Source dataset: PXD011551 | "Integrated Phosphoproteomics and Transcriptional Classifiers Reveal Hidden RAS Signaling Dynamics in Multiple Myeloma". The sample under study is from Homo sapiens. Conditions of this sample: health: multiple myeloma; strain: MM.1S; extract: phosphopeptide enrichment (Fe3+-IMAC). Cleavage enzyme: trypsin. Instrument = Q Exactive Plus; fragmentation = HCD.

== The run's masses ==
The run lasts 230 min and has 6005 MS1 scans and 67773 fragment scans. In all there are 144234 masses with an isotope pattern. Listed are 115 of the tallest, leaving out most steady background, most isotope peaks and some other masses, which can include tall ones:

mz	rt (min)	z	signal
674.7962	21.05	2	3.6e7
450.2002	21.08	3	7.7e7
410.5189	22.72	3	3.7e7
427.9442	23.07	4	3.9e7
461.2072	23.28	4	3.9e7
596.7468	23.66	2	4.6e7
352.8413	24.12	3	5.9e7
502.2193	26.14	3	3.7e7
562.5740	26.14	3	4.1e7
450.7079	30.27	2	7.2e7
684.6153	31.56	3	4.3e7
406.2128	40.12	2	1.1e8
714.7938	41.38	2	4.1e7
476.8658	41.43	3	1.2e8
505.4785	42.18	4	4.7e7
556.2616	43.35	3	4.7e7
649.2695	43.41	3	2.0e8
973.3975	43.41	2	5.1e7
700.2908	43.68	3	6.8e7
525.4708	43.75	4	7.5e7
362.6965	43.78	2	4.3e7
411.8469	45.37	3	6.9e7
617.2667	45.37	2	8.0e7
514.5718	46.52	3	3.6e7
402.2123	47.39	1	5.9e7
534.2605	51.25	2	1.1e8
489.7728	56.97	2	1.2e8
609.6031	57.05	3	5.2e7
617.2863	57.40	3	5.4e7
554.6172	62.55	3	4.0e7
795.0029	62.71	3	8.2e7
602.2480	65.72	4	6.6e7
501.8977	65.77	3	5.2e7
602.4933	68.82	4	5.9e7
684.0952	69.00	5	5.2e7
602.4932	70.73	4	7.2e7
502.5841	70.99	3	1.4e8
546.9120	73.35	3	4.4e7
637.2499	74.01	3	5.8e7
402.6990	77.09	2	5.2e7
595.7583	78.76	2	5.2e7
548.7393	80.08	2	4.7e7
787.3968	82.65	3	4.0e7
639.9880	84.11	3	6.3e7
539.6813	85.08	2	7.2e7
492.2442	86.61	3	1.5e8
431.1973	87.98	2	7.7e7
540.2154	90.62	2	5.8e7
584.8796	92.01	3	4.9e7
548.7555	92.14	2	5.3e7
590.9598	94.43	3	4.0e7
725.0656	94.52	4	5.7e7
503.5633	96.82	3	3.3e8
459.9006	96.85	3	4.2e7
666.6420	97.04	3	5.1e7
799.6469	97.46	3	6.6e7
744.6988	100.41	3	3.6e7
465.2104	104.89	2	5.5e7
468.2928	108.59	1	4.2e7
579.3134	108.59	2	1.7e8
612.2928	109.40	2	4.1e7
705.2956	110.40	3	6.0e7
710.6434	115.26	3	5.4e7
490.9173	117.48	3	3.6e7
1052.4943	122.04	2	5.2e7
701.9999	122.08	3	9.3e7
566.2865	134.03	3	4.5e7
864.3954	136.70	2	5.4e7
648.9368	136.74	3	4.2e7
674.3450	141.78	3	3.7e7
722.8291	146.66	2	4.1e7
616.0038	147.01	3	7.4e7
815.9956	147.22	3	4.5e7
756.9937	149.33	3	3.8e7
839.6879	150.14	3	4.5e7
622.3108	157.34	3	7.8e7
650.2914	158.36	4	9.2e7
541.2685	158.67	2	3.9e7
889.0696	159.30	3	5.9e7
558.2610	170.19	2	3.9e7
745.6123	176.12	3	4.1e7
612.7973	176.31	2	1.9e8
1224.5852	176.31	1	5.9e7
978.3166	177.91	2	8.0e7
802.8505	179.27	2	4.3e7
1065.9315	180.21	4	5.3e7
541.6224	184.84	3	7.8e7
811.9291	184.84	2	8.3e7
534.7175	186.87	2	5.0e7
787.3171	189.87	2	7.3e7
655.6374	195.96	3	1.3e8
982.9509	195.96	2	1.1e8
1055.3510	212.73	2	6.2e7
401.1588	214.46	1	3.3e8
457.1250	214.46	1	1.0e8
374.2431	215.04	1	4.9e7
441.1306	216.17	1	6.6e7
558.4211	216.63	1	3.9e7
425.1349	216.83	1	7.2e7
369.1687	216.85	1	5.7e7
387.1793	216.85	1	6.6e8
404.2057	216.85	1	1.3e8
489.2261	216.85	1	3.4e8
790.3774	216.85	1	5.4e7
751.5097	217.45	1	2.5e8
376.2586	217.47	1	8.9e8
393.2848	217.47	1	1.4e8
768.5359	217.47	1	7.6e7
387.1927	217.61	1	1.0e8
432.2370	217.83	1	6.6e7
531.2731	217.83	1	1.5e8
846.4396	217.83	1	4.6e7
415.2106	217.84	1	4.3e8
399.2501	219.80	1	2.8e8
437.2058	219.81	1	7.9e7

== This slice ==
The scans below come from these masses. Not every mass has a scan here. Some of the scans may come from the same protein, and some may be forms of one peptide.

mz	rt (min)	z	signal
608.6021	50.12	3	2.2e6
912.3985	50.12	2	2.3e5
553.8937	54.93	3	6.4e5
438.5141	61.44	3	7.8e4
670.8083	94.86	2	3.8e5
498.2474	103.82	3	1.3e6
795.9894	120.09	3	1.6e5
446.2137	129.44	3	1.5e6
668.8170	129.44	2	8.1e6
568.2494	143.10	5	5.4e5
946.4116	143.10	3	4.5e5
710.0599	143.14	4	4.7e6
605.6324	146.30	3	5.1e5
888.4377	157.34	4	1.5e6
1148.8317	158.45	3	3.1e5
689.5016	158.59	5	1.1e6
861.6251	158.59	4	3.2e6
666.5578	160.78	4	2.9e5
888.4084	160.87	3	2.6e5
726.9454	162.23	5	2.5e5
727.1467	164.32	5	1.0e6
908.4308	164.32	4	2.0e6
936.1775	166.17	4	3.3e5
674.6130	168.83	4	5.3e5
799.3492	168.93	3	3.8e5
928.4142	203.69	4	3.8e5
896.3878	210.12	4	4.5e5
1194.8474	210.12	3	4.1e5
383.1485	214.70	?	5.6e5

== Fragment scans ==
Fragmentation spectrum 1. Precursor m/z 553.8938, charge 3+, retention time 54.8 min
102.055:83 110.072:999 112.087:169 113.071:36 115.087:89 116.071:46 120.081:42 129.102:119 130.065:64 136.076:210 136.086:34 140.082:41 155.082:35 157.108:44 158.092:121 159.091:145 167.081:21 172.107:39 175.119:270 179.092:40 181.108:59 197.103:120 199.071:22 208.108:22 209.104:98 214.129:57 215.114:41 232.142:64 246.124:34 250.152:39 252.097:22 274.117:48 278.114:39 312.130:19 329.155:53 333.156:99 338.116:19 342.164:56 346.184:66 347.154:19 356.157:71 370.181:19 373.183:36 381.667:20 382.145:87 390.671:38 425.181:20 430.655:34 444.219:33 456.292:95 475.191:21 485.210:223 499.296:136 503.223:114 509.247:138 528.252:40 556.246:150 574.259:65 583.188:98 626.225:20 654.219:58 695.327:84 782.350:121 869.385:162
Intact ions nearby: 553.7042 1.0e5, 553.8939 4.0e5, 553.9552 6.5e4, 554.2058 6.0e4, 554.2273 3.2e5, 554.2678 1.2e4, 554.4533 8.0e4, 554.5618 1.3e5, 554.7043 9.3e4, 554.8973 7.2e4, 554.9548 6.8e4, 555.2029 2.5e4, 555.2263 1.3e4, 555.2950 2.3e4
Proposed sequence: GRS(ph)SDAHSSWYNGR
Reliability: tentative
Other contenders: GRSS(ph)DAHSSWYNGR (tentative)
The doubt is over which residue is modified.
Peak labels under the best match: immonium H = 110.072; immonium R-NH3 = 112.087; immonium Y = 136.076; y1-H2O = 157.108; y1-NH3 = 158.092; immonium W = 159.091; y1 = 175.119; int AH-CO = 181.108; b2-NH3 = 197.103; int AH = 209.104; b2 = 214.129; y2-NH3 = 215.114; y2 = 232.142; int SW-CO = 246.124; int SW = 274.117; int YN = 278.114; int HSS = 312.130; y3-NH3 = 329.155; y3 = 346.184; b7-H3PO4(2+) = 347.154; b4-H3PO4 = 370.181; b8-H3PO4(2+) = 390.671; b8-H2O(2+) = 430.655; b5-H3PO4 = 485.210; y4 = 509.247; b6-H3PO4 = 556.246; b5 = 583.188; a6 = 626.225; b6 = 654.219; y5 = 695.327; y6 = 782.350; y7 = 869.385

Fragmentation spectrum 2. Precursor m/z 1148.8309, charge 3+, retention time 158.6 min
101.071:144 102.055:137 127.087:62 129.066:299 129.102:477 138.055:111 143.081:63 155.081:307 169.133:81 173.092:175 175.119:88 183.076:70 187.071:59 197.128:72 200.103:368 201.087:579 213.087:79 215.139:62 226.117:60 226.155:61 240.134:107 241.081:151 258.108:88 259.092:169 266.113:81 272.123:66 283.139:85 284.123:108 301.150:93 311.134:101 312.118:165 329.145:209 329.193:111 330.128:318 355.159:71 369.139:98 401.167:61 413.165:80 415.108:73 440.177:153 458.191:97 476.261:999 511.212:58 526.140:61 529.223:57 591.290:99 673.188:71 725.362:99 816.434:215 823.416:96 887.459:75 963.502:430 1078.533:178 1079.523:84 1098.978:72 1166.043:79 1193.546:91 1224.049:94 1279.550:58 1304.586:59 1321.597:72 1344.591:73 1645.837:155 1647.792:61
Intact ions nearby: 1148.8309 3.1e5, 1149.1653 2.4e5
Proposed sequence: GAAEEAELEDS(ph)DDEEKPVKQDDFPKDFGPR selected as M+1
Reliability: confident
Other contenders: none close
Peak labels: a2 = 101.071; immonium E = 102.055; int GP-CO = 127.087; b2 = 129.066; int AA = 143.081; int GP = 155.081; int PV-CO = 169.133; int AE-CO = 173.092; y1 = 175.119; int AE-H2O = 183.076; int PV = 197.128; b3 = 200.103; int AE = 201.087; int KP = 226.155; int EE-H2O = 241.081; int EE = 259.092; int AAE = 272.123; a4 = 301.150; b4-H2O = 311.134; int AEE-H2O = 312.118; b4 = 329.145; y3 = 329.193; int AEE = 330.128; int AAEE = 401.167; b5-H2O = 440.177; b5 = 458.191; y4 = 476.261; b6-H2O = 511.212; b6 = 529.223; y5 = 591.290; y12(2+) = 725.362; y7 = 816.434; y14(2+) = 823.416; y15(2+) = 887.459; y8 = 963.502; y9 = 1078.533; y20-H3PO4(2+) = 1166.043; y10 = 1193.546; y11-NH3 = 1304.586; y11 = 1321.597; y14 = 1645.837

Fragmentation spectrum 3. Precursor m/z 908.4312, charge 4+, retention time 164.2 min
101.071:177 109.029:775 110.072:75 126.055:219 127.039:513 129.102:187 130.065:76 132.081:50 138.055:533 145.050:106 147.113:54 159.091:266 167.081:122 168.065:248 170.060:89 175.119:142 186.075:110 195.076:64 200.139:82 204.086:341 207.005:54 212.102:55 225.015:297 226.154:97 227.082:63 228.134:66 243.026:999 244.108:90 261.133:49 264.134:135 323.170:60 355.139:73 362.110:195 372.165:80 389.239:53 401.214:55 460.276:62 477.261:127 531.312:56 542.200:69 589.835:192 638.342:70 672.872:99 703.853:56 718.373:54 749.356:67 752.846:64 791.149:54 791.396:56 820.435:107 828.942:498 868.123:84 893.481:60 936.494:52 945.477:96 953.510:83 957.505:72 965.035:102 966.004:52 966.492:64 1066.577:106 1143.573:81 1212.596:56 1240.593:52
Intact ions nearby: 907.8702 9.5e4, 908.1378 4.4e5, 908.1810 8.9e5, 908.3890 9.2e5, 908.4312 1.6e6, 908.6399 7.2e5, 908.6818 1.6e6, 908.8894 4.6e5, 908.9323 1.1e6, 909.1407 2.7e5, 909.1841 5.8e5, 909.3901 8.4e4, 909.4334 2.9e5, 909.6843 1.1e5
Proposed sequence: WGQPPS(ph)PTPVPRPPDADPNTPS(ph)PKPLEGRPER selected as M+1
Reliability: tentative
Other contenders: WGQPPSPT(ph)PVPRPPDADPNTPS(ph)PKPLEGRPER selected as M+1 (doubtful)
The doubt is over which residue is modified.
Peak labels under the best match: immonium Q = 101.071; immonium W = 159.091; y1 = 175.119; b2 = 244.108; b3-NH3 = 355.139; b3 = 372.165; y3 = 401.214; y8(2+) = 477.261; y10(2+) = 589.835; y12-H3PO4(2+) = 672.872; y15-H3PO4(2+) = 828.942; y8-NH3 = 936.494; y8 = 953.510

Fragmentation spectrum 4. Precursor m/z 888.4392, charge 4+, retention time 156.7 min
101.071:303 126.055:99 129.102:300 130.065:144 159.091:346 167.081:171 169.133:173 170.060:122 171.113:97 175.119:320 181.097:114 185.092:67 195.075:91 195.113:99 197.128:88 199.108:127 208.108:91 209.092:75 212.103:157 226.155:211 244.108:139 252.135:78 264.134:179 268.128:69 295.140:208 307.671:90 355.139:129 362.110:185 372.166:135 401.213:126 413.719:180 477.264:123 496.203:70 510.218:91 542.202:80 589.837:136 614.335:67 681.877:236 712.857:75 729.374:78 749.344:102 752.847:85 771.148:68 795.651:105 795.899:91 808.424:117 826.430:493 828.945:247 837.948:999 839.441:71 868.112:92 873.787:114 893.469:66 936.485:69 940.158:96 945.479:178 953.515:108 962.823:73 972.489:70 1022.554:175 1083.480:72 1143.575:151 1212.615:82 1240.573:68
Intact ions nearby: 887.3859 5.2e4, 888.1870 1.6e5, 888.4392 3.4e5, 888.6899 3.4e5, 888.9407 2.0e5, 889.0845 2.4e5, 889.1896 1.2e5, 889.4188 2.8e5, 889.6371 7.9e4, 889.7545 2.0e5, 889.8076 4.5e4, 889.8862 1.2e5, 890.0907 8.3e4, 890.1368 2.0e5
Proposed sequence: WGQPPS(ph)PTPVPRPPDADPNTPSPKPLEGRPER selected as M+1
Reliability: tentative
Other contenders: WGQPPSPT(ph)PVPRPPDADPNTPSPKPLEGRPER selected as M+1 (doubtful)
The doubt is over which residue is modified.
Peak labels under the best match: immonium Q = 101.071; immonium W = 159.091; y1 = 175.119; b2 = 244.108; y5(2+) = 307.671; b3-NH3 = 355.139; int PPS(ph) = 362.110; b3 = 372.166; y3 = 401.213; y8(2+) = 477.264; int PPDAD = 496.203; y10(2+) = 589.837; y5 = 614.335; y12(2+) = 681.877; y22(3+) = 808.424; y15-H2O(2+) = 828.945; y15(2+) = 837.948; y7-NH3 = 839.441; y24(3+) = 873.787; y8-NH3 = 936.485; y8 = 953.515

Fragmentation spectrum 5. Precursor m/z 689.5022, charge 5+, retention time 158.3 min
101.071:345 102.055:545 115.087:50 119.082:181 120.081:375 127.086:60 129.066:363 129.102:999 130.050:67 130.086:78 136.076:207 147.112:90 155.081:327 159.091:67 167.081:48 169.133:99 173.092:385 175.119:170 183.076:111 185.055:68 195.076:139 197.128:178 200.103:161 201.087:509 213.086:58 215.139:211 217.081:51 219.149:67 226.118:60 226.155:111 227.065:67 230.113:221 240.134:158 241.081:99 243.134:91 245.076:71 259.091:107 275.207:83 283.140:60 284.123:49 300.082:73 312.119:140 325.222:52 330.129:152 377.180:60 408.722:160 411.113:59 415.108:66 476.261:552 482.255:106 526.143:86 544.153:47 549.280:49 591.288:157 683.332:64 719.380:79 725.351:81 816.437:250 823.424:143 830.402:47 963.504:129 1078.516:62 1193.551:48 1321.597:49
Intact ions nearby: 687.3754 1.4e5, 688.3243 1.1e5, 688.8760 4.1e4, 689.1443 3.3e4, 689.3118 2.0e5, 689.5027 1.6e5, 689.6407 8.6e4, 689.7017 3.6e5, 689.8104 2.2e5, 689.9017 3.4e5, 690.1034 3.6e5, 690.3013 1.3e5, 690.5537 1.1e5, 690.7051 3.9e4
Proposed sequence: GAAEEAELEDS(ph)DDEEKPVKQDDFPKDFGPR
Reliability: fairly confident
Other contenders: none close
Peak labels: a2 = 101.071; immonium E = 102.055; immonium F = 120.081; b2 = 129.066; y1 = 175.119; b3 = 200.103; int AEE-H2O = 312.119; int KPV = 325.222; int AEE = 330.129; y7(2+) = 408.722; y4 = 476.261; y8(2+) = 482.255; y14(3+) = 549.280; y5 = 591.288; int PVKQDD = 683.332; y6 = 719.380; y12(2+) = 725.351; y7 = 816.437; y14(2+) = 823.424; y8 = 963.504; y9 = 1078.516; y10 = 1193.551; y11 = 1321.597

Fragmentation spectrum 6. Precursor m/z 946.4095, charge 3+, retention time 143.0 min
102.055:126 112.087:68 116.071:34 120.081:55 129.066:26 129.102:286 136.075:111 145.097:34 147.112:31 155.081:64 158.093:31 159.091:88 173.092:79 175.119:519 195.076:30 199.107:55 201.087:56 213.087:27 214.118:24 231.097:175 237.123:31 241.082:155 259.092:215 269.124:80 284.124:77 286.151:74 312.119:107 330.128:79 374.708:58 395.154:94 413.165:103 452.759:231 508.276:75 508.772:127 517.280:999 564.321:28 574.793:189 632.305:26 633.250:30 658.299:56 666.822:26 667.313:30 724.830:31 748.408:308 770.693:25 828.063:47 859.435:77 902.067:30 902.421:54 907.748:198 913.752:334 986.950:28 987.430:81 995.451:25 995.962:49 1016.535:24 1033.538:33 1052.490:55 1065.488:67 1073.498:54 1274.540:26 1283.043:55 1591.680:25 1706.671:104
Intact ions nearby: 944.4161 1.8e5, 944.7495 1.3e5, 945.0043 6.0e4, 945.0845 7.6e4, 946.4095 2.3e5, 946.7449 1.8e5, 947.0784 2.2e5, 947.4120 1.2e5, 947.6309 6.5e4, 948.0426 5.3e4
Proposed sequence: EEATYGVWAERDS(ph)DDERPSFGGKR
Reliability: confident
Other contenders: none close
Peak labels: a1 = 102.055; immonium R-NH3 = 112.087; immonium F = 120.081; immonium Y = 136.075; int AT-CO = 145.097; int AT-H2O = 155.081; y1-NH3 = 158.093; immonium W = 159.091; int AT = 173.092; y1 = 175.119; int EA = 201.087; a2 = 231.097; b2-H2O = 241.082; b2 = 259.092; int ER = 286.151; b3-H2O = 312.119; b3 = 330.128; y7(2+) = 374.708; b4-H2O = 413.165; y8(2+) = 452.759; y9-H2O(2+) = 508.276; y9(2+) = 517.280; y5 = 564.321; y10(2+) = 574.793; y11(2+) = 632.305; b6-H2O = 633.250; y12-H3PO4(2+) = 666.822; y7 = 748.408; y16-H3PO4(2+) = 902.421; p-H3PO4(3+) = 913.752; y17-H3PO4(2+) = 995.451; y19-H3PO4(2+) = 1073.498

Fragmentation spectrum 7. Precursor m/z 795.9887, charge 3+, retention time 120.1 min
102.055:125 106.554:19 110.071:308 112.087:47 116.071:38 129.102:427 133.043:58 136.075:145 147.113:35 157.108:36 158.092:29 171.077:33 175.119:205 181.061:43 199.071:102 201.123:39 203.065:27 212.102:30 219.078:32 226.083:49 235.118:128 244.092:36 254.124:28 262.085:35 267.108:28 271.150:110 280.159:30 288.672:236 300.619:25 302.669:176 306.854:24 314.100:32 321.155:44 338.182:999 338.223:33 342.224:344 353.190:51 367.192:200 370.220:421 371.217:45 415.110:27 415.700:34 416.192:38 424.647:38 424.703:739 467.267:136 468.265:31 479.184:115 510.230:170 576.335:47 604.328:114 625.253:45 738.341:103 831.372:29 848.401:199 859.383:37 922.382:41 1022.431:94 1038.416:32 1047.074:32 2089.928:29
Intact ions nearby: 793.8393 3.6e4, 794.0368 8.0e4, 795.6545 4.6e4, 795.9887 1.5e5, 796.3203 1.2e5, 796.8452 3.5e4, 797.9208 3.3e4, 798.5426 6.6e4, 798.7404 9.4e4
Proposed sequence: RNVPHEDIC(cam)EDS(ph)DIDGDYR selected as M+1
Reliability: confident
Other contenders: none close
Peak labels: immonium E = 102.055; immonium H = 110.071; immonium R-NH3 = 112.087; immonium C(cam) = 133.043; immonium Y = 136.075; y1-H2O = 157.108; y1-NH3 = 158.092; y1 = 175.119; int PH = 235.118; b2-NH3 = 254.124; int HE = 267.108; b2 = 271.150; b5(2+) = 302.669; y2-NH3 = 321.155; y2 = 338.182; a3 = 342.224; b3-NH3 = 353.190; b6(2+) = 367.192; b3 = 370.220; b7-H2O(2+) = 415.700; b7-NH3(2+) = 416.192; b7(2+) = 424.703; b4 = 467.267; int PHED = 479.184; y4 = 510.230; a5 = 576.335; b5 = 604.328; y5 = 625.253; y6 = 738.341; b7-NH3 = 831.372; b7 = 848.401; y8-H3PO4 = 922.382

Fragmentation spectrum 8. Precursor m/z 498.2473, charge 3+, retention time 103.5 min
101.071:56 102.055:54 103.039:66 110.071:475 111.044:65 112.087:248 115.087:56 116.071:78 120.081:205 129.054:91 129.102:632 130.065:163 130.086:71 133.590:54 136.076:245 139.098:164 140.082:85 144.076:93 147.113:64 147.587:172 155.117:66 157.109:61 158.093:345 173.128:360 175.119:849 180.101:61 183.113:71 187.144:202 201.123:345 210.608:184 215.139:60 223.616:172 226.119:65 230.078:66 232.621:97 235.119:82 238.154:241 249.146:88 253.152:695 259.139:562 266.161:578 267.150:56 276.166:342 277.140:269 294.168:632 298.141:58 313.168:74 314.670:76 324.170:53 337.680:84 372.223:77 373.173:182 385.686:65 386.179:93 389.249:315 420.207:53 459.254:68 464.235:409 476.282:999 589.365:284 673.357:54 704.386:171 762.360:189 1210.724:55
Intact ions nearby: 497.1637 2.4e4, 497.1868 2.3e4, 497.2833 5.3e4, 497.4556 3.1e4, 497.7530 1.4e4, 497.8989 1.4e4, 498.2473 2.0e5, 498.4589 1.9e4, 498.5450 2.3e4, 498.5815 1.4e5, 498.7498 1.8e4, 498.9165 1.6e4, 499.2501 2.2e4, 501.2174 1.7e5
Proposed sequence: RHTS(ph)LNDLSLTR
Reliability: leaning
Other contenders: RHT(ph)SLNDLSLTR (doubtful)
The doubt is over which residue is modified.
Peak labels under the best match: immonium H = 110.071; immonium R-NH3 = 112.087; b2(2+) = 147.587; y1-H2O = 157.109; y1-NH3 = 158.093; int LS-CO = 173.128; y1 = 175.119; int LS-H2O = 183.113; int LT-CO = 187.144; int LS = 201.123; int LT = 215.139; int ND = 230.078; b4-H3PO4(2+) = 232.621; y2-NH3 = 259.139; y2 = 276.166; b2-NH3 = 277.140; b2 = 294.168; y3-NH3 = 372.223; y3 = 389.249; y4-NH3 = 459.254; b4-H3PO4 = 464.235; y4 = 476.282; y5 = 589.365; y6 = 704.386

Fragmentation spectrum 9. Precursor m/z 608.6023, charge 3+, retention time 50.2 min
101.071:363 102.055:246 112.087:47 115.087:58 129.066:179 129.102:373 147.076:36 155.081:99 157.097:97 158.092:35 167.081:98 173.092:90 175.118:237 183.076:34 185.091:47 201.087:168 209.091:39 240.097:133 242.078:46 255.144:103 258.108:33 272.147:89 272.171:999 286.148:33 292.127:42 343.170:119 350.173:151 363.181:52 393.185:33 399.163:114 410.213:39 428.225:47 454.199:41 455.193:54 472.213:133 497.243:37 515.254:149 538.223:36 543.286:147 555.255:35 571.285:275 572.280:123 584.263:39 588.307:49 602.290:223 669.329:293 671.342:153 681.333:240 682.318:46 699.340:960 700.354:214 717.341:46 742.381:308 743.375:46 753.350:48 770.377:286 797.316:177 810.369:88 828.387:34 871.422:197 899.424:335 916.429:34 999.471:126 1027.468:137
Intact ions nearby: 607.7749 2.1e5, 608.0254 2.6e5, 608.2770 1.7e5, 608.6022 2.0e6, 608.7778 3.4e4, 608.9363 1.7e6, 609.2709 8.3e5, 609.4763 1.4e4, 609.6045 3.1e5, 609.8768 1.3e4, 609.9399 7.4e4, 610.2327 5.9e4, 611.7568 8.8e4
Proposed sequence: ADREVQAEQPSSSS(ph)PR
Reliability: fairly confident
Other contenders: ADREVQAEQPSSS(ph)SPR (doubtful)
The doubt is over which residue is modified.
Peak labels under the best match: immonium Q = 101.071; immonium E = 102.055; immonium R-NH3 = 112.087; int PS-CO = 157.097; y1-NH3 = 158.092; int PS-H2O = 167.081; int AE-CO = 173.092; y1 = 175.118; int AE-H2O = 183.076; int PS = 185.091; int AE = 201.087; int EQ-H2O = 240.097; y2-NH3 = 255.144; int EQ = 258.108; y2 = 272.171; b5(2+) = 286.148; b3 = 343.170; b6(2+) = 350.173; y7(2+) = 399.163; y4-H3PO4 = 428.225; b4-H2O = 454.199; b4-NH3 = 455.193; b4 = 472.213; y5-H3PO4 = 515.254; a5 = 543.286; b5 = 571.285; y6-H3PO4 = 602.290; a6 = 671.342; b6-H2O = 681.333; b6-NH3 = 682.318; b6 = 699.340; a7 = 742.381; b7-NH3 = 753.350; b7 = 770.377; y7 = 797.316; y14-H2O(2+) = 810.369; a8 = 871.422; b8 = 899.424; b9 = 1027.468

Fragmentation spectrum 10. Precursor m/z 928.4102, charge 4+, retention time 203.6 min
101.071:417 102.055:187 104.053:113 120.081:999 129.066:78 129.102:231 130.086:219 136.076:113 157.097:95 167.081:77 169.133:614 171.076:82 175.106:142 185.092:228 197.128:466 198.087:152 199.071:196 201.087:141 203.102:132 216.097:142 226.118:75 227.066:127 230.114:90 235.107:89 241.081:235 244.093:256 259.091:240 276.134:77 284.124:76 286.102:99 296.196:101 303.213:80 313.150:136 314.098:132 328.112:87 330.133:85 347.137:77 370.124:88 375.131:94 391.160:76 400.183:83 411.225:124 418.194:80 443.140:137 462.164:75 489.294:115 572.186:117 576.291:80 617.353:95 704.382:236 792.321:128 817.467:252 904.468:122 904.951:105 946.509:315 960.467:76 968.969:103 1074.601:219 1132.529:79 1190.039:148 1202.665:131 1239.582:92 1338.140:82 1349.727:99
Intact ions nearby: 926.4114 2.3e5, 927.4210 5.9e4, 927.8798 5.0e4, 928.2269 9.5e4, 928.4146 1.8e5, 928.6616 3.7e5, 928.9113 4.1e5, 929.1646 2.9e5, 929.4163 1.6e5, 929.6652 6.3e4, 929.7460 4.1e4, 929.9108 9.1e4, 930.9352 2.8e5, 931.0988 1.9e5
Proposed sequence: TTQSMQDFPVVDS(ph)EEEAEEEFQKELSQWRK
Reliability: confident
Other contenders: none close
Peak labels: immonium Q = 101.071; immonium E = 102.055; immonium M = 104.053; immonium F = 120.081; y1-H2O = 129.102; y1-NH3 = 130.086; int PV-CO = 169.133; a2 = 175.106; b2-H2O = 185.092; int PV = 197.128; int QS-H2O = 198.087; int EA = 201.087; b2 = 203.102; int QS = 216.097; int TQ = 230.114; int EE-H2O = 241.081; int QD = 244.093; int EE = 259.091; int FQ = 276.134; int PVV = 296.196; y2 = 303.213; b3-H2O = 313.150; int QSM = 347.137; int MQD = 375.131; int QDF = 391.160; b4-H2O = 400.183; int PVVD = 411.225; b4 = 418.194; int SMQD = 462.164; y3 = 489.294; y4 = 617.353; y5 = 704.382; b7 = 792.321; y6 = 817.467; y14(2+) = 904.468; y7 = 946.509; y15-NH3(2+) = 960.467; y15(2+) = 968.969; y8 = 1074.601; y18-H3PO4(2+) = 1132.529; y19-H3PO4(2+) = 1190.039; y9 = 1202.665; y20-H3PO4(2+) = 1239.582; y10 = 1349.727

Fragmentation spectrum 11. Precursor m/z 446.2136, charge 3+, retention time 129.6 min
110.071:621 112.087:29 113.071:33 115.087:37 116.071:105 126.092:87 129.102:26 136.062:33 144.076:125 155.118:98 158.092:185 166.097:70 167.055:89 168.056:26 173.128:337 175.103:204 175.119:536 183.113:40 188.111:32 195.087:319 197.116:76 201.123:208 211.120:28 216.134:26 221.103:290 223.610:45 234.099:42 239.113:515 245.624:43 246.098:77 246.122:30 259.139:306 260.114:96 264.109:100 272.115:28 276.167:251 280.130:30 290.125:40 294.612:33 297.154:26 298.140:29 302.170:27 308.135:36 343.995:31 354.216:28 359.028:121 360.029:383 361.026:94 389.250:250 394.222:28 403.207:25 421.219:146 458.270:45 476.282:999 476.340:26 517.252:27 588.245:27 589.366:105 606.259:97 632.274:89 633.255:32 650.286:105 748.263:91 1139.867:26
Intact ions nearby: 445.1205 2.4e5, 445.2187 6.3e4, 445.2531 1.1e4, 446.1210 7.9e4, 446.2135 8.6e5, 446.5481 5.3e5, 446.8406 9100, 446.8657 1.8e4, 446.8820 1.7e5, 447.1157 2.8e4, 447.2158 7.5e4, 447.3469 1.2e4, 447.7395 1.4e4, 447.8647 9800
Proposed sequence: HTS(ph)LNDLSLTR
Reliability: fairly confident
Other contenders: none close
Peak labels: immonium H = 110.071; immonium R-NH3 = 112.087; y1-NH3 = 158.092; int LS-CO = 173.128; y1 = 175.119; int LS-H2O = 183.113; int LS = 201.123; a2 = 211.120; b2-H2O = 221.103; b2 = 239.113; y2-NH3 = 259.139; y2 = 276.167; int SLT = 302.170; b3-H3PO4 = 308.135; y3 = 389.250; b4-H3PO4 = 421.219; y4-H2O = 458.270; y4 = 476.282; y5 = 589.366; b6-H3PO4 = 650.286; b6 = 748.263

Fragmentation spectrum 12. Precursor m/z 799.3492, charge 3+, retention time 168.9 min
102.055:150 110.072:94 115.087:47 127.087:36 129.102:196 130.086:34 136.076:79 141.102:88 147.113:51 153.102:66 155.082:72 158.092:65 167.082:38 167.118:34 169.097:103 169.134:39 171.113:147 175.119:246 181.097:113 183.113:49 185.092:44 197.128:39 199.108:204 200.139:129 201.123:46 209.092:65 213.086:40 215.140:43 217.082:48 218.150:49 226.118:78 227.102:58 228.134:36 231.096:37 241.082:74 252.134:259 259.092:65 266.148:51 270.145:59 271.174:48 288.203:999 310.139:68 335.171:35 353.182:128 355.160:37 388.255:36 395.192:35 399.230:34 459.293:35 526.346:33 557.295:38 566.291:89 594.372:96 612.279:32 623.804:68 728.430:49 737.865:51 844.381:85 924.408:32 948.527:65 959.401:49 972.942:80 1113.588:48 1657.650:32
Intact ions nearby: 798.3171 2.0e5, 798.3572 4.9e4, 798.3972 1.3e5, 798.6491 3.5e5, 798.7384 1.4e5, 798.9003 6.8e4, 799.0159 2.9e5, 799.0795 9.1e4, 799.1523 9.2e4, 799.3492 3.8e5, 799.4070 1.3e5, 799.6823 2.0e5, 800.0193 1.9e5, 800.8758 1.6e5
Proposed sequence: TPAT(ph)PEEDLDDATAREEADLR selected as M+1
Reliability: fairly confident
Other contenders: none close
Peak labels: immonium E = 102.055; int PA-CO = 141.102; y1-NH3 = 158.092; int PA = 169.097; a2 = 171.113; y1 = 175.119; b2-H2O = 181.097; b2 = 199.108; int PE-H2O = 209.092; int PE = 227.102; int EE-CO = 231.096; int EE-H2O = 241.082; b3-H2O = 252.134; int EE = 259.092; b3 = 270.145; y2-NH3 = 271.174; y2 = 288.203; b4-H3PO4 = 353.182; y10(2+) = 566.291; y11(2+) = 623.804; y13(2+) = 737.865; y16(2+) = 924.408; y17(2+) = 972.942

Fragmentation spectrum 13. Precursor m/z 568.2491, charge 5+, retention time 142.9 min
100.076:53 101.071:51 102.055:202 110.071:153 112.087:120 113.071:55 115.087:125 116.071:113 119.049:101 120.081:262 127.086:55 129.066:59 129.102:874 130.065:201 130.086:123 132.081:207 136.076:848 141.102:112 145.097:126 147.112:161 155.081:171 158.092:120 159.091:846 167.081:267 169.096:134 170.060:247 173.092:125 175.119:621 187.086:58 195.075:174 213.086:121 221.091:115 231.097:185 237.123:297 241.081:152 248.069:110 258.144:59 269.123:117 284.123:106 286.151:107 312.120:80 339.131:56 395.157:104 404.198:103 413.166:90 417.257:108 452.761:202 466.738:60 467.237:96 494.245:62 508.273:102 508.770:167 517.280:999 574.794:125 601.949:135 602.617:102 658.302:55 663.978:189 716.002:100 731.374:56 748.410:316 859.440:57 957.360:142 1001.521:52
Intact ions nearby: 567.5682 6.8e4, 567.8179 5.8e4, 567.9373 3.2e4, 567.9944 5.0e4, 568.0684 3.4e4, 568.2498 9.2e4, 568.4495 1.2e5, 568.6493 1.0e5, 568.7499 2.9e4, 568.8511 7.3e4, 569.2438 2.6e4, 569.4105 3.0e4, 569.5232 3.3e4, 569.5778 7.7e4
Proposed sequence: EEATY(ph)GVWAERDSDDERPSFGGKR
Reliability: tentative
Other contenders: EEAT(ph)YGVWAERDSDDERPSFGGKR (doubtful); EEATYGVWAERDS(ph)DDERPSFGGKR (doubtful)
The doubt is over which residue is modified.
Peak labels under the best match: a1 = 102.055; immonium R-NH3 = 112.087; immonium F = 120.081; immonium Y = 136.076; int AT-CO = 145.097; int AT-H2O = 155.081; y1-NH3 = 158.092; immonium W = 159.091; int AT = 173.092; y1 = 175.119; a2 = 231.097; b2-H2O = 241.081; int ER = 286.151; b3-H2O = 312.120; b4-H2O = 413.166; y4 = 417.257; y8(2+) = 452.761; y9-H2O(2+) = 508.273; y9-NH3(2+) = 508.770; y9(2+) = 517.280; y10(2+) = 574.794; y7 = 748.410

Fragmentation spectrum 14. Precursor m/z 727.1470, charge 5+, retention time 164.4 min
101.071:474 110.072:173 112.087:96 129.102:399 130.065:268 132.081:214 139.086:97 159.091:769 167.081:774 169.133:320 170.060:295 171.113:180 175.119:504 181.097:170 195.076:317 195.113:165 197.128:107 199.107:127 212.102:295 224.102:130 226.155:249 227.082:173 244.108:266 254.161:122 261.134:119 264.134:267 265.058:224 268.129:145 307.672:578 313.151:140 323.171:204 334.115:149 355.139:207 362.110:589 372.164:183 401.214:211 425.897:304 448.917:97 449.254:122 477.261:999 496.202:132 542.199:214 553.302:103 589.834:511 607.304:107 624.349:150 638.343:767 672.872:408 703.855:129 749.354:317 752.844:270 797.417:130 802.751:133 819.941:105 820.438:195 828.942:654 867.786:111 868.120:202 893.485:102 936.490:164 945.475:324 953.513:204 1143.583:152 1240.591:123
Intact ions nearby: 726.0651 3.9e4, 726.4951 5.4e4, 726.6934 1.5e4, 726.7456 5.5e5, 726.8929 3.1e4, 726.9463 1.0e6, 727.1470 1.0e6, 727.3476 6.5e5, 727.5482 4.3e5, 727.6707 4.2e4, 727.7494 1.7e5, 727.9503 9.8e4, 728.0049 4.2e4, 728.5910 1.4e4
Proposed sequence: WGQPPS(ph)PTPVPRPPDADPNTPS(ph)PKPLEGRPER selected as M+2
Reliability: tentative
Other contenders: WGQPPSPT(ph)PVPRPPDADPNTPS(ph)PKPLEGRPER selected as M+2 (doubtful)
The doubt is over which residue is modified.
Peak labels under the best match: immonium Q = 101.071; immonium R-NH3 = 112.087; immonium W = 159.091; y1 = 175.119; b2 = 244.108; y5(2+) = 307.672; int PNT = 313.151; int QPP = 323.171; b3-NH3 = 355.139; int PPS(ph) = 362.110; b3 = 372.164; y3 = 401.214; y8(2+) = 477.261; int PPDAD = 496.202; y10(2+) = 589.834; y11-H3PO4(2+) = 624.349; y12-H3PO4(2+) = 672.872; y15-H3PO4(2+) = 828.942; y8-NH3 = 936.490; y8 = 953.513

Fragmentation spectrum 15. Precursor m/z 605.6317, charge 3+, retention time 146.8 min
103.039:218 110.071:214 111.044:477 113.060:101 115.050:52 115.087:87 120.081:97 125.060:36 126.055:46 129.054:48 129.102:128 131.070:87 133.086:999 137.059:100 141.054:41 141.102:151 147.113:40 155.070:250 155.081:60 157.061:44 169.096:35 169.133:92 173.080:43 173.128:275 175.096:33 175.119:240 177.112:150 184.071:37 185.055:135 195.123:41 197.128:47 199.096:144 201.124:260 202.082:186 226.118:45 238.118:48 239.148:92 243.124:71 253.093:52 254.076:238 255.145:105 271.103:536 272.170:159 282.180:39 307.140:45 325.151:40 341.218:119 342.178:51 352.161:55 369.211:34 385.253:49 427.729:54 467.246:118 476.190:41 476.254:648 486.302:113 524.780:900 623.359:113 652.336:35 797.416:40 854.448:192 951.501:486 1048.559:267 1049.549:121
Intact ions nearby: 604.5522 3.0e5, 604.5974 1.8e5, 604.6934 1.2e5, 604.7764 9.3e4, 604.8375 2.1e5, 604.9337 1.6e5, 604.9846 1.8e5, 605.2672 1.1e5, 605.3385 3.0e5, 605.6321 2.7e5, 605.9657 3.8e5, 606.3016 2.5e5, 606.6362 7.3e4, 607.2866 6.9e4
Proposed sequence: SNS(ph)VSLVPPGSSHTLPR
Reliability: tentative
Other contenders: SNSVS(ph)LVPPGSSHTLPR (tentative)
The doubt is over which residue is modified.
Peak labels under the best match: immonium H = 110.071; int PG = 155.081; int VP-CO = 169.133; int SL-CO = 173.128; y1 = 175.119; b2-H2O = 184.071; b2-NH3 = 185.055; int VP = 197.128; int SL = 201.124; b2 = 202.082; y2-NH3 = 255.145; b3-H3PO4 = 271.103; y2 = 272.170; y3 = 385.253; y8(2+) = 427.729; y9-H2O(2+) = 467.246; y9(2+) = 476.254; y4 = 486.302; y10(2+) = 524.780; y5 = 623.359; y7 = 797.416; y8 = 854.448; y9 = 951.501; y10 = 1048.559

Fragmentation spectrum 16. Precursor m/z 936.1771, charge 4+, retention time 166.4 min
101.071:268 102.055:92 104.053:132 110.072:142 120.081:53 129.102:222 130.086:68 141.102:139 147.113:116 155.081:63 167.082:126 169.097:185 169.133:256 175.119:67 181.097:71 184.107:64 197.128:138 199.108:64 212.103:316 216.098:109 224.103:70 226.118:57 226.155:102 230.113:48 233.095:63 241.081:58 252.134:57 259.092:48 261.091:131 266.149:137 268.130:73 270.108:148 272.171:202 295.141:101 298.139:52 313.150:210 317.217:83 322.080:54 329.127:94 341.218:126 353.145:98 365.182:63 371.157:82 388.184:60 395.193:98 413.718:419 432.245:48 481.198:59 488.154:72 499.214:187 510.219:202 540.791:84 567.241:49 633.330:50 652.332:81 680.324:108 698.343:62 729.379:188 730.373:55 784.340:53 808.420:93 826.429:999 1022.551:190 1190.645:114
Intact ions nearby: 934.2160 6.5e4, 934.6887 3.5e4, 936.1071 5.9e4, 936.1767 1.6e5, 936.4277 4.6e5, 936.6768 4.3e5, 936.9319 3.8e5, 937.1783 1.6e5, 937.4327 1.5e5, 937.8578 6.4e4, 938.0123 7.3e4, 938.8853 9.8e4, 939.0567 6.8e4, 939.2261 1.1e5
Proposed sequence: no reliable match

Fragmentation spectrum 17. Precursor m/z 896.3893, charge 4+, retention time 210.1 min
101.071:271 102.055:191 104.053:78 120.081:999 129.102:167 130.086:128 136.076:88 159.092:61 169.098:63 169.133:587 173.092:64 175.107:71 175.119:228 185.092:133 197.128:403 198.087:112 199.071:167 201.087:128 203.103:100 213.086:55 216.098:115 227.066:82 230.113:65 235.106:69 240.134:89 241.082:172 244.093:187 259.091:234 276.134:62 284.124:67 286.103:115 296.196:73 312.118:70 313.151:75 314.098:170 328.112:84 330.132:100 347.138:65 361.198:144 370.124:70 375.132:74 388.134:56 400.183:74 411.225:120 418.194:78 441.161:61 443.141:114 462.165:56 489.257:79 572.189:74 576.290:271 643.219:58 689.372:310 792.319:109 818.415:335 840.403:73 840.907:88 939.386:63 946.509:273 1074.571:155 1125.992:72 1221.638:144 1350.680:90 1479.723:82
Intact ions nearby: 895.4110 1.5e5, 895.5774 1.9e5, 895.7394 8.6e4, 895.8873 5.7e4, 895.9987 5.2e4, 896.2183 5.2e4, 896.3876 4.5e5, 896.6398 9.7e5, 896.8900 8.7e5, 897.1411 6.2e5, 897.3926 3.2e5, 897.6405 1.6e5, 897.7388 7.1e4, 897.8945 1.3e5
Compared with scan 10, the neutral mass is about 128.08 Da lighter. Shared peaks include that scan's b2, b4 and b7. Shifted by that mass: scan 10's y4 to 489.257 (y3 here), y5 to 576.290 (y4 here), y6 to 689.372 (y5 here), y7 to 818.415 (y6 here), y8 to 946.509 (y7 here).
Proposed sequence: TTQSMQDFPVVDS(ph)EEEAEEEFQKELSQWR
Reliability: confident
Other contenders: none close
Peak labels: immonium Q = 101.071; immonium E = 102.055; immonium M = 104.053; immonium F = 120.081; immonium W = 159.092; int PV-CO = 169.133; int EA-CO = 173.092; a2 = 175.107; y1 = 175.119; b2-H2O = 185.092; int PV = 197.128; int QS-H2O = 198.087; int EA = 201.087; b2 = 203.103; int QS = 216.098; int TQ = 230.113; int EE-H2O = 241.082; int QD = 244.093; int EE = 259.091; int FQ = 276.134; int PVV = 296.196; int EEA-H2O = 312.118; b3-H2O = 313.151; int EEA = 330.132; int QSM = 347.138; y2 = 361.198; int EEE-H2O = 370.124; int MQD = 375.132; int EEE = 388.134; b4-H2O = 400.183; int PVVD = 411.225; b4 = 418.194; int SMQD = 462.165; y3 = 489.257; y4 = 576.290; y5 = 689.372; b7 = 792.319; y6 = 818.415; y13(2+) = 840.403; y13(2+) isotope = 840.907; b8 = 939.386; y7 = 946.509; y8 = 1074.571; y18-H3PO4(2+) = 1125.992; y9 = 1221.638; y10 = 1350.680; y11 = 1479.723

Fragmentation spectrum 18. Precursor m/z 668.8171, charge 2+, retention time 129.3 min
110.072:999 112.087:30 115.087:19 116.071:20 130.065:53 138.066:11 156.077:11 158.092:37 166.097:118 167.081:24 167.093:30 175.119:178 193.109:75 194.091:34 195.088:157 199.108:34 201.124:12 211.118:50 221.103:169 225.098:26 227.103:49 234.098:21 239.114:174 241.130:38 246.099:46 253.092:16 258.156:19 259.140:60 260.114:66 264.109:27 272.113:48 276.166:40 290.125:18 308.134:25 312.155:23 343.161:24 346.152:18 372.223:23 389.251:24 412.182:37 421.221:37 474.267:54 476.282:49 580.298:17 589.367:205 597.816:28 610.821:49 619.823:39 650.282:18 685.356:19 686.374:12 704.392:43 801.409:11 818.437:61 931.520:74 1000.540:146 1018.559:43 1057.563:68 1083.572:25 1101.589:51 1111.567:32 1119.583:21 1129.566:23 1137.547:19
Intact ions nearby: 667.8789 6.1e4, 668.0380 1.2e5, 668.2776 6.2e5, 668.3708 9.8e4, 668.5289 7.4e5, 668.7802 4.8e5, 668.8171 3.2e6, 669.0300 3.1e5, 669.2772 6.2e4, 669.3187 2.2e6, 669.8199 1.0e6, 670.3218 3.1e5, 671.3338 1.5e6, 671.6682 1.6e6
Same neutral mass as scan 11, in a different charge state and at about the same time. Shared peaks include that scan's b2, y1, y2, y3, y4 and y5.
Proposed sequence: HTS(ph)LNDLSLTR
Reliability: fairly confident
Other contenders: none close
Peak labels: immonium H = 110.072; immonium R-NH3 = 112.087; y1-NH3 = 158.092; y1 = 175.119; int LS = 201.124; a2 = 211.118; b2-H2O = 221.103; b2 = 239.114; y2-H2O = 258.156; y2-NH3 = 259.140; y2 = 276.166; b3-H3PO4 = 308.134; int LND = 343.161; y3-NH3 = 372.223; y3 = 389.251; b4-H3PO4 = 421.221; y4 = 476.282; y5 = 589.367; p-H3PO4(2+) = 619.823; b6-H3PO4 = 650.282; y6 = 704.392; y7-NH3 = 801.409; y7 = 818.437; y8 = 931.520; y9-H3PO4 = 1000.540; y10-H3PO4 = 1101.589

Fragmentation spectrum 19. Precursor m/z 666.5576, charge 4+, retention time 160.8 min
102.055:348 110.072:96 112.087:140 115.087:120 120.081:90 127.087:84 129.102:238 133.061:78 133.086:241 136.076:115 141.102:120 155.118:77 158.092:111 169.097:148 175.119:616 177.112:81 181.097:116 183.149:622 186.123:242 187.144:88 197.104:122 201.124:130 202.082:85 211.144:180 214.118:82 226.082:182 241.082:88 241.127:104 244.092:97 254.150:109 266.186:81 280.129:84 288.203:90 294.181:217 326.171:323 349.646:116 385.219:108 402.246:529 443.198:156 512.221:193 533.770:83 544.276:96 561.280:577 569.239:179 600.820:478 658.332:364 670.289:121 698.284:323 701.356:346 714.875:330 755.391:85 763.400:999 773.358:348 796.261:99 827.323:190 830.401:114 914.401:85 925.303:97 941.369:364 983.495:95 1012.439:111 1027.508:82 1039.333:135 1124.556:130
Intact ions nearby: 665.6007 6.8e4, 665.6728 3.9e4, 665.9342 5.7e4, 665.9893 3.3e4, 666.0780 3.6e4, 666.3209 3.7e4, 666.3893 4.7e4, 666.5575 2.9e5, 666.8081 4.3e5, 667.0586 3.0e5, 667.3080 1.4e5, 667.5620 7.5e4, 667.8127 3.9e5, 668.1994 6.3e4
Proposed sequence: GRNDS(ph)GEENVPLDLTREPSDNLR
Reliability: confident
Other contenders: none close
Peak labels: immonium E = 102.055; immonium R-NH3 = 112.087; y1-NH3 = 158.092; y1 = 175.119; int PL-CO = 183.149; int NV-CO = 186.123; b2-NH3 = 197.104; int PL = 211.144; int NV = 214.118; int EN-H2O = 226.082; int EN = 244.092; y2 = 288.203; int PLD = 326.171; b7-H3PO4(2+) = 349.646; y3-NH3 = 385.219; y3 = 402.246; b4 = 443.198; b5-H3PO4 = 512.221; y9(2+) = 544.276; b6-H3PO4 = 569.239; y10(2+) = 600.820; y11(2+) = 658.332; b7-H3PO4 = 698.284; y6 = 701.356; y12(2+) = 714.875; y13(2+) = 763.400; b7 = 796.261; b8-H3PO4 = 827.323; y7 = 830.401; b8 = 925.303; b9-H3PO4 = 941.369; y18(2+) = 1027.508

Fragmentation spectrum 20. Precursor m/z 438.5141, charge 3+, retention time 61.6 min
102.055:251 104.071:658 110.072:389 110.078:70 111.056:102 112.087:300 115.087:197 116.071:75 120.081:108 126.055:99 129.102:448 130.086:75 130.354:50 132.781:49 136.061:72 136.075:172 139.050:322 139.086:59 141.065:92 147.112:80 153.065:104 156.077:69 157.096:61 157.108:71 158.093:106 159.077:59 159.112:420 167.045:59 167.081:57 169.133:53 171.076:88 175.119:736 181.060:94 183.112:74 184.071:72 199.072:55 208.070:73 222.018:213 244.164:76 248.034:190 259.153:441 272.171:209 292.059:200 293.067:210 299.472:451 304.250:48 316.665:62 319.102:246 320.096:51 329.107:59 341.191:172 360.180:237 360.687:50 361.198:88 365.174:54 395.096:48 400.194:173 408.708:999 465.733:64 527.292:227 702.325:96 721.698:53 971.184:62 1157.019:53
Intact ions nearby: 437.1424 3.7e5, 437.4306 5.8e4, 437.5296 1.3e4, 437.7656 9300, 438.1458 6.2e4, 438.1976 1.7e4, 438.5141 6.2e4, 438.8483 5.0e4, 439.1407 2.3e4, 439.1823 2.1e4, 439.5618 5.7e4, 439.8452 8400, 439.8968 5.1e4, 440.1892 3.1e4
Proposed sequence: ESS(ph)NPSDRWR
Reliability: tentative
Other contenders: ES(ph)SNPSDRWR (tentative)
The doubt is over which residue is modified.
Peak labels under the best match: a1 = 102.055; immonium R-NH3 = 112.087; y1-H2O = 157.108; y1-NH3 = 158.093; y1 = 175.119; b2-H2O = 199.072; y3(2+) = 259.153; y4(2+) = 316.665; y5(2+) = 360.180; y2 = 361.198; y6-NH3(2+) = 400.194; y6(2+) = 408.708; y7(2+) = 465.733; y5-NH3 = 702.325

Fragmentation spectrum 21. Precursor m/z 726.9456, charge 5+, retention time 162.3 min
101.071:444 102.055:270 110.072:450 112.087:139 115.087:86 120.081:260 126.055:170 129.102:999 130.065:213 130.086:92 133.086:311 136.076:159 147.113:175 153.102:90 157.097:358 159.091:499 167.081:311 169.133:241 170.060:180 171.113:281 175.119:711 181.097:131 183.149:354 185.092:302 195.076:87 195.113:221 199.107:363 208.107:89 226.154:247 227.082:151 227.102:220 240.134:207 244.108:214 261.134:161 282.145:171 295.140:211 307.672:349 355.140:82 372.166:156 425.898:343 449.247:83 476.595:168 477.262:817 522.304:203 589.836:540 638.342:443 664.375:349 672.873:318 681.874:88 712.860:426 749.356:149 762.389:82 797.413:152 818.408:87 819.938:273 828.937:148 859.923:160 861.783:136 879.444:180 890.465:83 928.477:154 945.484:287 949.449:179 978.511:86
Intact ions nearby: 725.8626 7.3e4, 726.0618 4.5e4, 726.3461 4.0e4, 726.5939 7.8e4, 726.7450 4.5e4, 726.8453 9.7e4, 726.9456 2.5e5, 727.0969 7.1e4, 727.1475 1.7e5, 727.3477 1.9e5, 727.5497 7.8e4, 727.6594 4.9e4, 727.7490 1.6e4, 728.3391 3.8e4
Proposed sequence: WGQPPS(ph)PTPVPRPPDADPNTPS(ph)PKPLEGRPER selected as M+1
Reliability: tentative
Other contenders: WGQPPSPT(ph)PVPRPPDADPNTPS(ph)PKPLEGRPER selected as M+1 (doubtful); WGQPPS(ph)PTPVPRPPDADPNT(ph)PSPKPLEGRPER selected as M+1 (doubtful); WGQPPSPT(ph)PVPRPPDADPNT(ph)PSPKPLEGRPER selected as M+1 (doubtful)
The doubt is over which residue is modified.
Peak labels under the best match: immonium Q = 101.071; immonium E = 102.055; immonium R-NH3 = 112.087; immonium W = 159.091; y1 = 175.119; b2 = 244.108; y5(2+) = 307.672; b3-NH3 = 355.140; b3 = 372.166; y8(2+) = 477.262; y10(2+) = 589.836; y12-H3PO4(2+) = 672.873; y12-H2O(2+) = 712.860; y15-H3PO4(2+) = 828.937

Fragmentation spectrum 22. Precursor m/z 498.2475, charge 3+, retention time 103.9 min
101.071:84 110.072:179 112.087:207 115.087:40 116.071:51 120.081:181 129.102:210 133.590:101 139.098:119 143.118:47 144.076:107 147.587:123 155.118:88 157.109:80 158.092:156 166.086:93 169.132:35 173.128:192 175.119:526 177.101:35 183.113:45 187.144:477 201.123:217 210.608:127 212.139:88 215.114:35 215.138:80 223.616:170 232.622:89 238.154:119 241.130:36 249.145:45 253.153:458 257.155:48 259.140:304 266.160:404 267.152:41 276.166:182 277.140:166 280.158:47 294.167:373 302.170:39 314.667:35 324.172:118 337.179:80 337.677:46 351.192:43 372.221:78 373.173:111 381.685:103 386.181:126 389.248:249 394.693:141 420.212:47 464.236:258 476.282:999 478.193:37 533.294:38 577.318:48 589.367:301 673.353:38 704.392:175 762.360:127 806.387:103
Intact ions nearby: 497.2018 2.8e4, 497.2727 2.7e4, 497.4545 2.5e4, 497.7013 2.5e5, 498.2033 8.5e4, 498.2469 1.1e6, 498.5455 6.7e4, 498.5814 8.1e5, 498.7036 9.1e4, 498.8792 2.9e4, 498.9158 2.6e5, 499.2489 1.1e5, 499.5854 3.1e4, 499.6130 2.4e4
Against scan 18, the neutral mass is about 156.10 Da heavier. Shared peaks include that scan's y1, y2, y3, y4, y5 and y6.
Proposed sequence: RHTS(ph)LNDLSLTR
Reliability: tentative
Other contenders: RHT(ph)SLNDLSLTR (tentative)
The doubt is over which residue is modified.
Peak labels under the best match: immonium H = 110.072; immonium R-NH3 = 112.087; b2(2+) = 147.587; y1-H2O = 157.109; y1-NH3 = 158.092; int LS-CO = 173.128; y1 = 175.119; int LS-H2O = 183.113; int LT-CO = 187.144; int LS = 201.123; int LT = 215.138; b4-H3PO4(2+) = 232.622; y2-NH3 = 259.140; y2 = 276.166; b2-NH3 = 277.140; b2 = 294.167; int SLT = 302.170; y3-NH3 = 372.221; y3 = 389.248; b4-H3PO4 = 464.236; y4 = 476.282; b5-H3PO4 = 577.318; y5 = 589.367; y6 = 704.392; b7-H3PO4 = 806.387

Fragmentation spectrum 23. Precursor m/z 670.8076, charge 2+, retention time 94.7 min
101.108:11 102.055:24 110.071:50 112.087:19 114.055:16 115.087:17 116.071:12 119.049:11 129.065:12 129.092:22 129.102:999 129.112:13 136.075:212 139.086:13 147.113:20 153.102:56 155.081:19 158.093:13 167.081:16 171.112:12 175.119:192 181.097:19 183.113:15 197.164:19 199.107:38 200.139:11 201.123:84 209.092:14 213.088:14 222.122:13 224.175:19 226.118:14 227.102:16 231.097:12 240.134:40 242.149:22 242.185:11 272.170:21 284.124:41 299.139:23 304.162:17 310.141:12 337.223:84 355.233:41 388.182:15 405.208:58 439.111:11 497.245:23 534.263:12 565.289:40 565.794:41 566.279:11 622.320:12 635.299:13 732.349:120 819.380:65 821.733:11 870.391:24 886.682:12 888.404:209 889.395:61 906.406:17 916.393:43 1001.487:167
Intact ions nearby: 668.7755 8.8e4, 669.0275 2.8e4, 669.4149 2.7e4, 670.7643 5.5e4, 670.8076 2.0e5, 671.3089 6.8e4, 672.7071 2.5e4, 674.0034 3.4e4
Proposed sequence: (ac)-AKIS(ph)SPTETER
Reliability: fairly confident
Other contenders: none close
Peak labels: immonium K = 101.108; immonium E = 102.055; immonium R-NH3 = 112.087; b1 = 114.055; immonium R = 129.112; y1-NH3 = 158.093; y1 = 175.119; b2 = 242.149; y2 = 304.162; b3-H2O = 337.223; b3 = 355.233; y3-NH3 = 388.182; y3 = 405.208; y10-H3PO4(2+) = 565.289; y10-H3PO4(2+) isotope = 565.794; y5 = 635.299; y6 = 732.349; y7 = 819.380; y8-H3PO4 = 888.404; y9-H3PO4 = 1001.487

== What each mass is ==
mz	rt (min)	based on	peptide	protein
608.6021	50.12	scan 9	ADREVQAEQPSSSS(ph)PR (site uncertain)	RBMX2
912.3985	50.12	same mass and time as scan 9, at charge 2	ADREVQAEQPSSSS(ph)PR (site uncertain)	RBMX2
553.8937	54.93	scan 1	GRS(ph)SDAHSSWYNGR (site uncertain)	RBMX2
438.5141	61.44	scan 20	ESS(ph)NPSDRWR (site uncertain)	RBMX2
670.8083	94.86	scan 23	(ac)-AKIS(ph)SPTETER	S100A11
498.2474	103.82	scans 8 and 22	RHTS(ph)LNDLSLTR (site uncertain)	JAKMIP1
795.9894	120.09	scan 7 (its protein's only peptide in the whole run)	RNVPHEDIC(cam)EDS(ph)DIDGDYR selected as M+1	KPNA4 (rests on one peptide)
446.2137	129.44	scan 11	HTS(ph)LNDLSLTR	JAKMIP1
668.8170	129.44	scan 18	HTS(ph)LNDLSLTR	JAKMIP1
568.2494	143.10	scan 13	EEATY(ph)GVWAERDSDDERPSFGGKR (site uncertain)	TFIP11
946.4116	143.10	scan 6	EEATYGVWAERDS(ph)DDERPSFGGKR	TFIP11
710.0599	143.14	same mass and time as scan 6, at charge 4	EEATYGVWAERDS(ph)DDERPSFGGKR	TFIP11
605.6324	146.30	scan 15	SNS(ph)VSLVPPGSSHTLPR (site uncertain)	RICTOR
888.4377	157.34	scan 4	WGQPPS(ph)PTPVPRPPDADPNTPSPKPLEGRPER selected as M+1 (site uncertain)	CHD4
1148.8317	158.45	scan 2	GAAEEAELEDS(ph)DDEEKPVKQDDFPKDFGPR selected as M+1	TFIP11
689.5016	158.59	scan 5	GAAEEAELEDS(ph)DDEEKPVKQDDFPKDFGPR	TFIP11
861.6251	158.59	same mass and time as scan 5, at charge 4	GAAEEAELEDS(ph)DDEEKPVKQDDFPKDFGPR	TFIP11
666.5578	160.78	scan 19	GRNDS(ph)GEENVPLDLTREPSDNLR	RICTOR
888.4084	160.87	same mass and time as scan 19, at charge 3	GRNDS(ph)GEENVPLDLTREPSDNLR	RICTOR
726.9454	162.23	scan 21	WGQPPS(ph)PTPVPRPPDADPNTPS(ph)PKPLEGRPER selected as M+1 (site uncertain)	CHD4
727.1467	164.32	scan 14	WGQPPS(ph)PTPVPRPPDADPNTPS(ph)PKPLEGRPER selected as M+2 (site uncertain)	CHD4
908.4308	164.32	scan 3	WGQPPS(ph)PTPVPRPPDADPNTPS(ph)PKPLEGRPER selected as M+1 (site uncertain)	CHD4
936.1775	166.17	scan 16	unassigned	-
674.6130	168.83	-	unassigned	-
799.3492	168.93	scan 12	TPAT(ph)PEEDLDDATAREEADLR selected as M+1	JAKMIP1
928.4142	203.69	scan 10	TTQSMQDFPVVDS(ph)EEEAEEEFQKELSQWRK	TFIP11
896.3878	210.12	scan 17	TTQSMQDFPVVDS(ph)EEEAEEEFQKELSQWR	TFIP11
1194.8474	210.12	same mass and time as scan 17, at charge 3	TTQSMQDFPVVDS(ph)EEEAEEEFQKELSQWR	TFIP11
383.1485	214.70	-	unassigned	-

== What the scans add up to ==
- Scans 1, 9 and 20: 3 peptides of RNA-binding motif protein, X-linked 2 (RBMX2, Q9Y388). These scans cover residues 175-190, 270-283 and 312-321 of its 322 residues.
- Scans 2, 5, 6, 10, 13 and 17: 4 peptides of Tuftelin-interacting protein 11 (TFIP11, Q9UBB9). These scans cover residues 47-70, 88-117 and 198-227 of its 837 residues.
- Scans 8, 11, 12, 18 and 22: 3 peptides of Janus kinase and microtubule-interacting protein 1 (JAKMIP1, Q96N16). These scans cover residues 379-390 and 467-487 of its 626 residues.
- Scans 15 and 19: 2 peptides of Rapamycin-insensitive companion of mTOR (RICTOR, Q6R327). These scans cover residues 17-39 and 1282-1298 of its 1708 residues.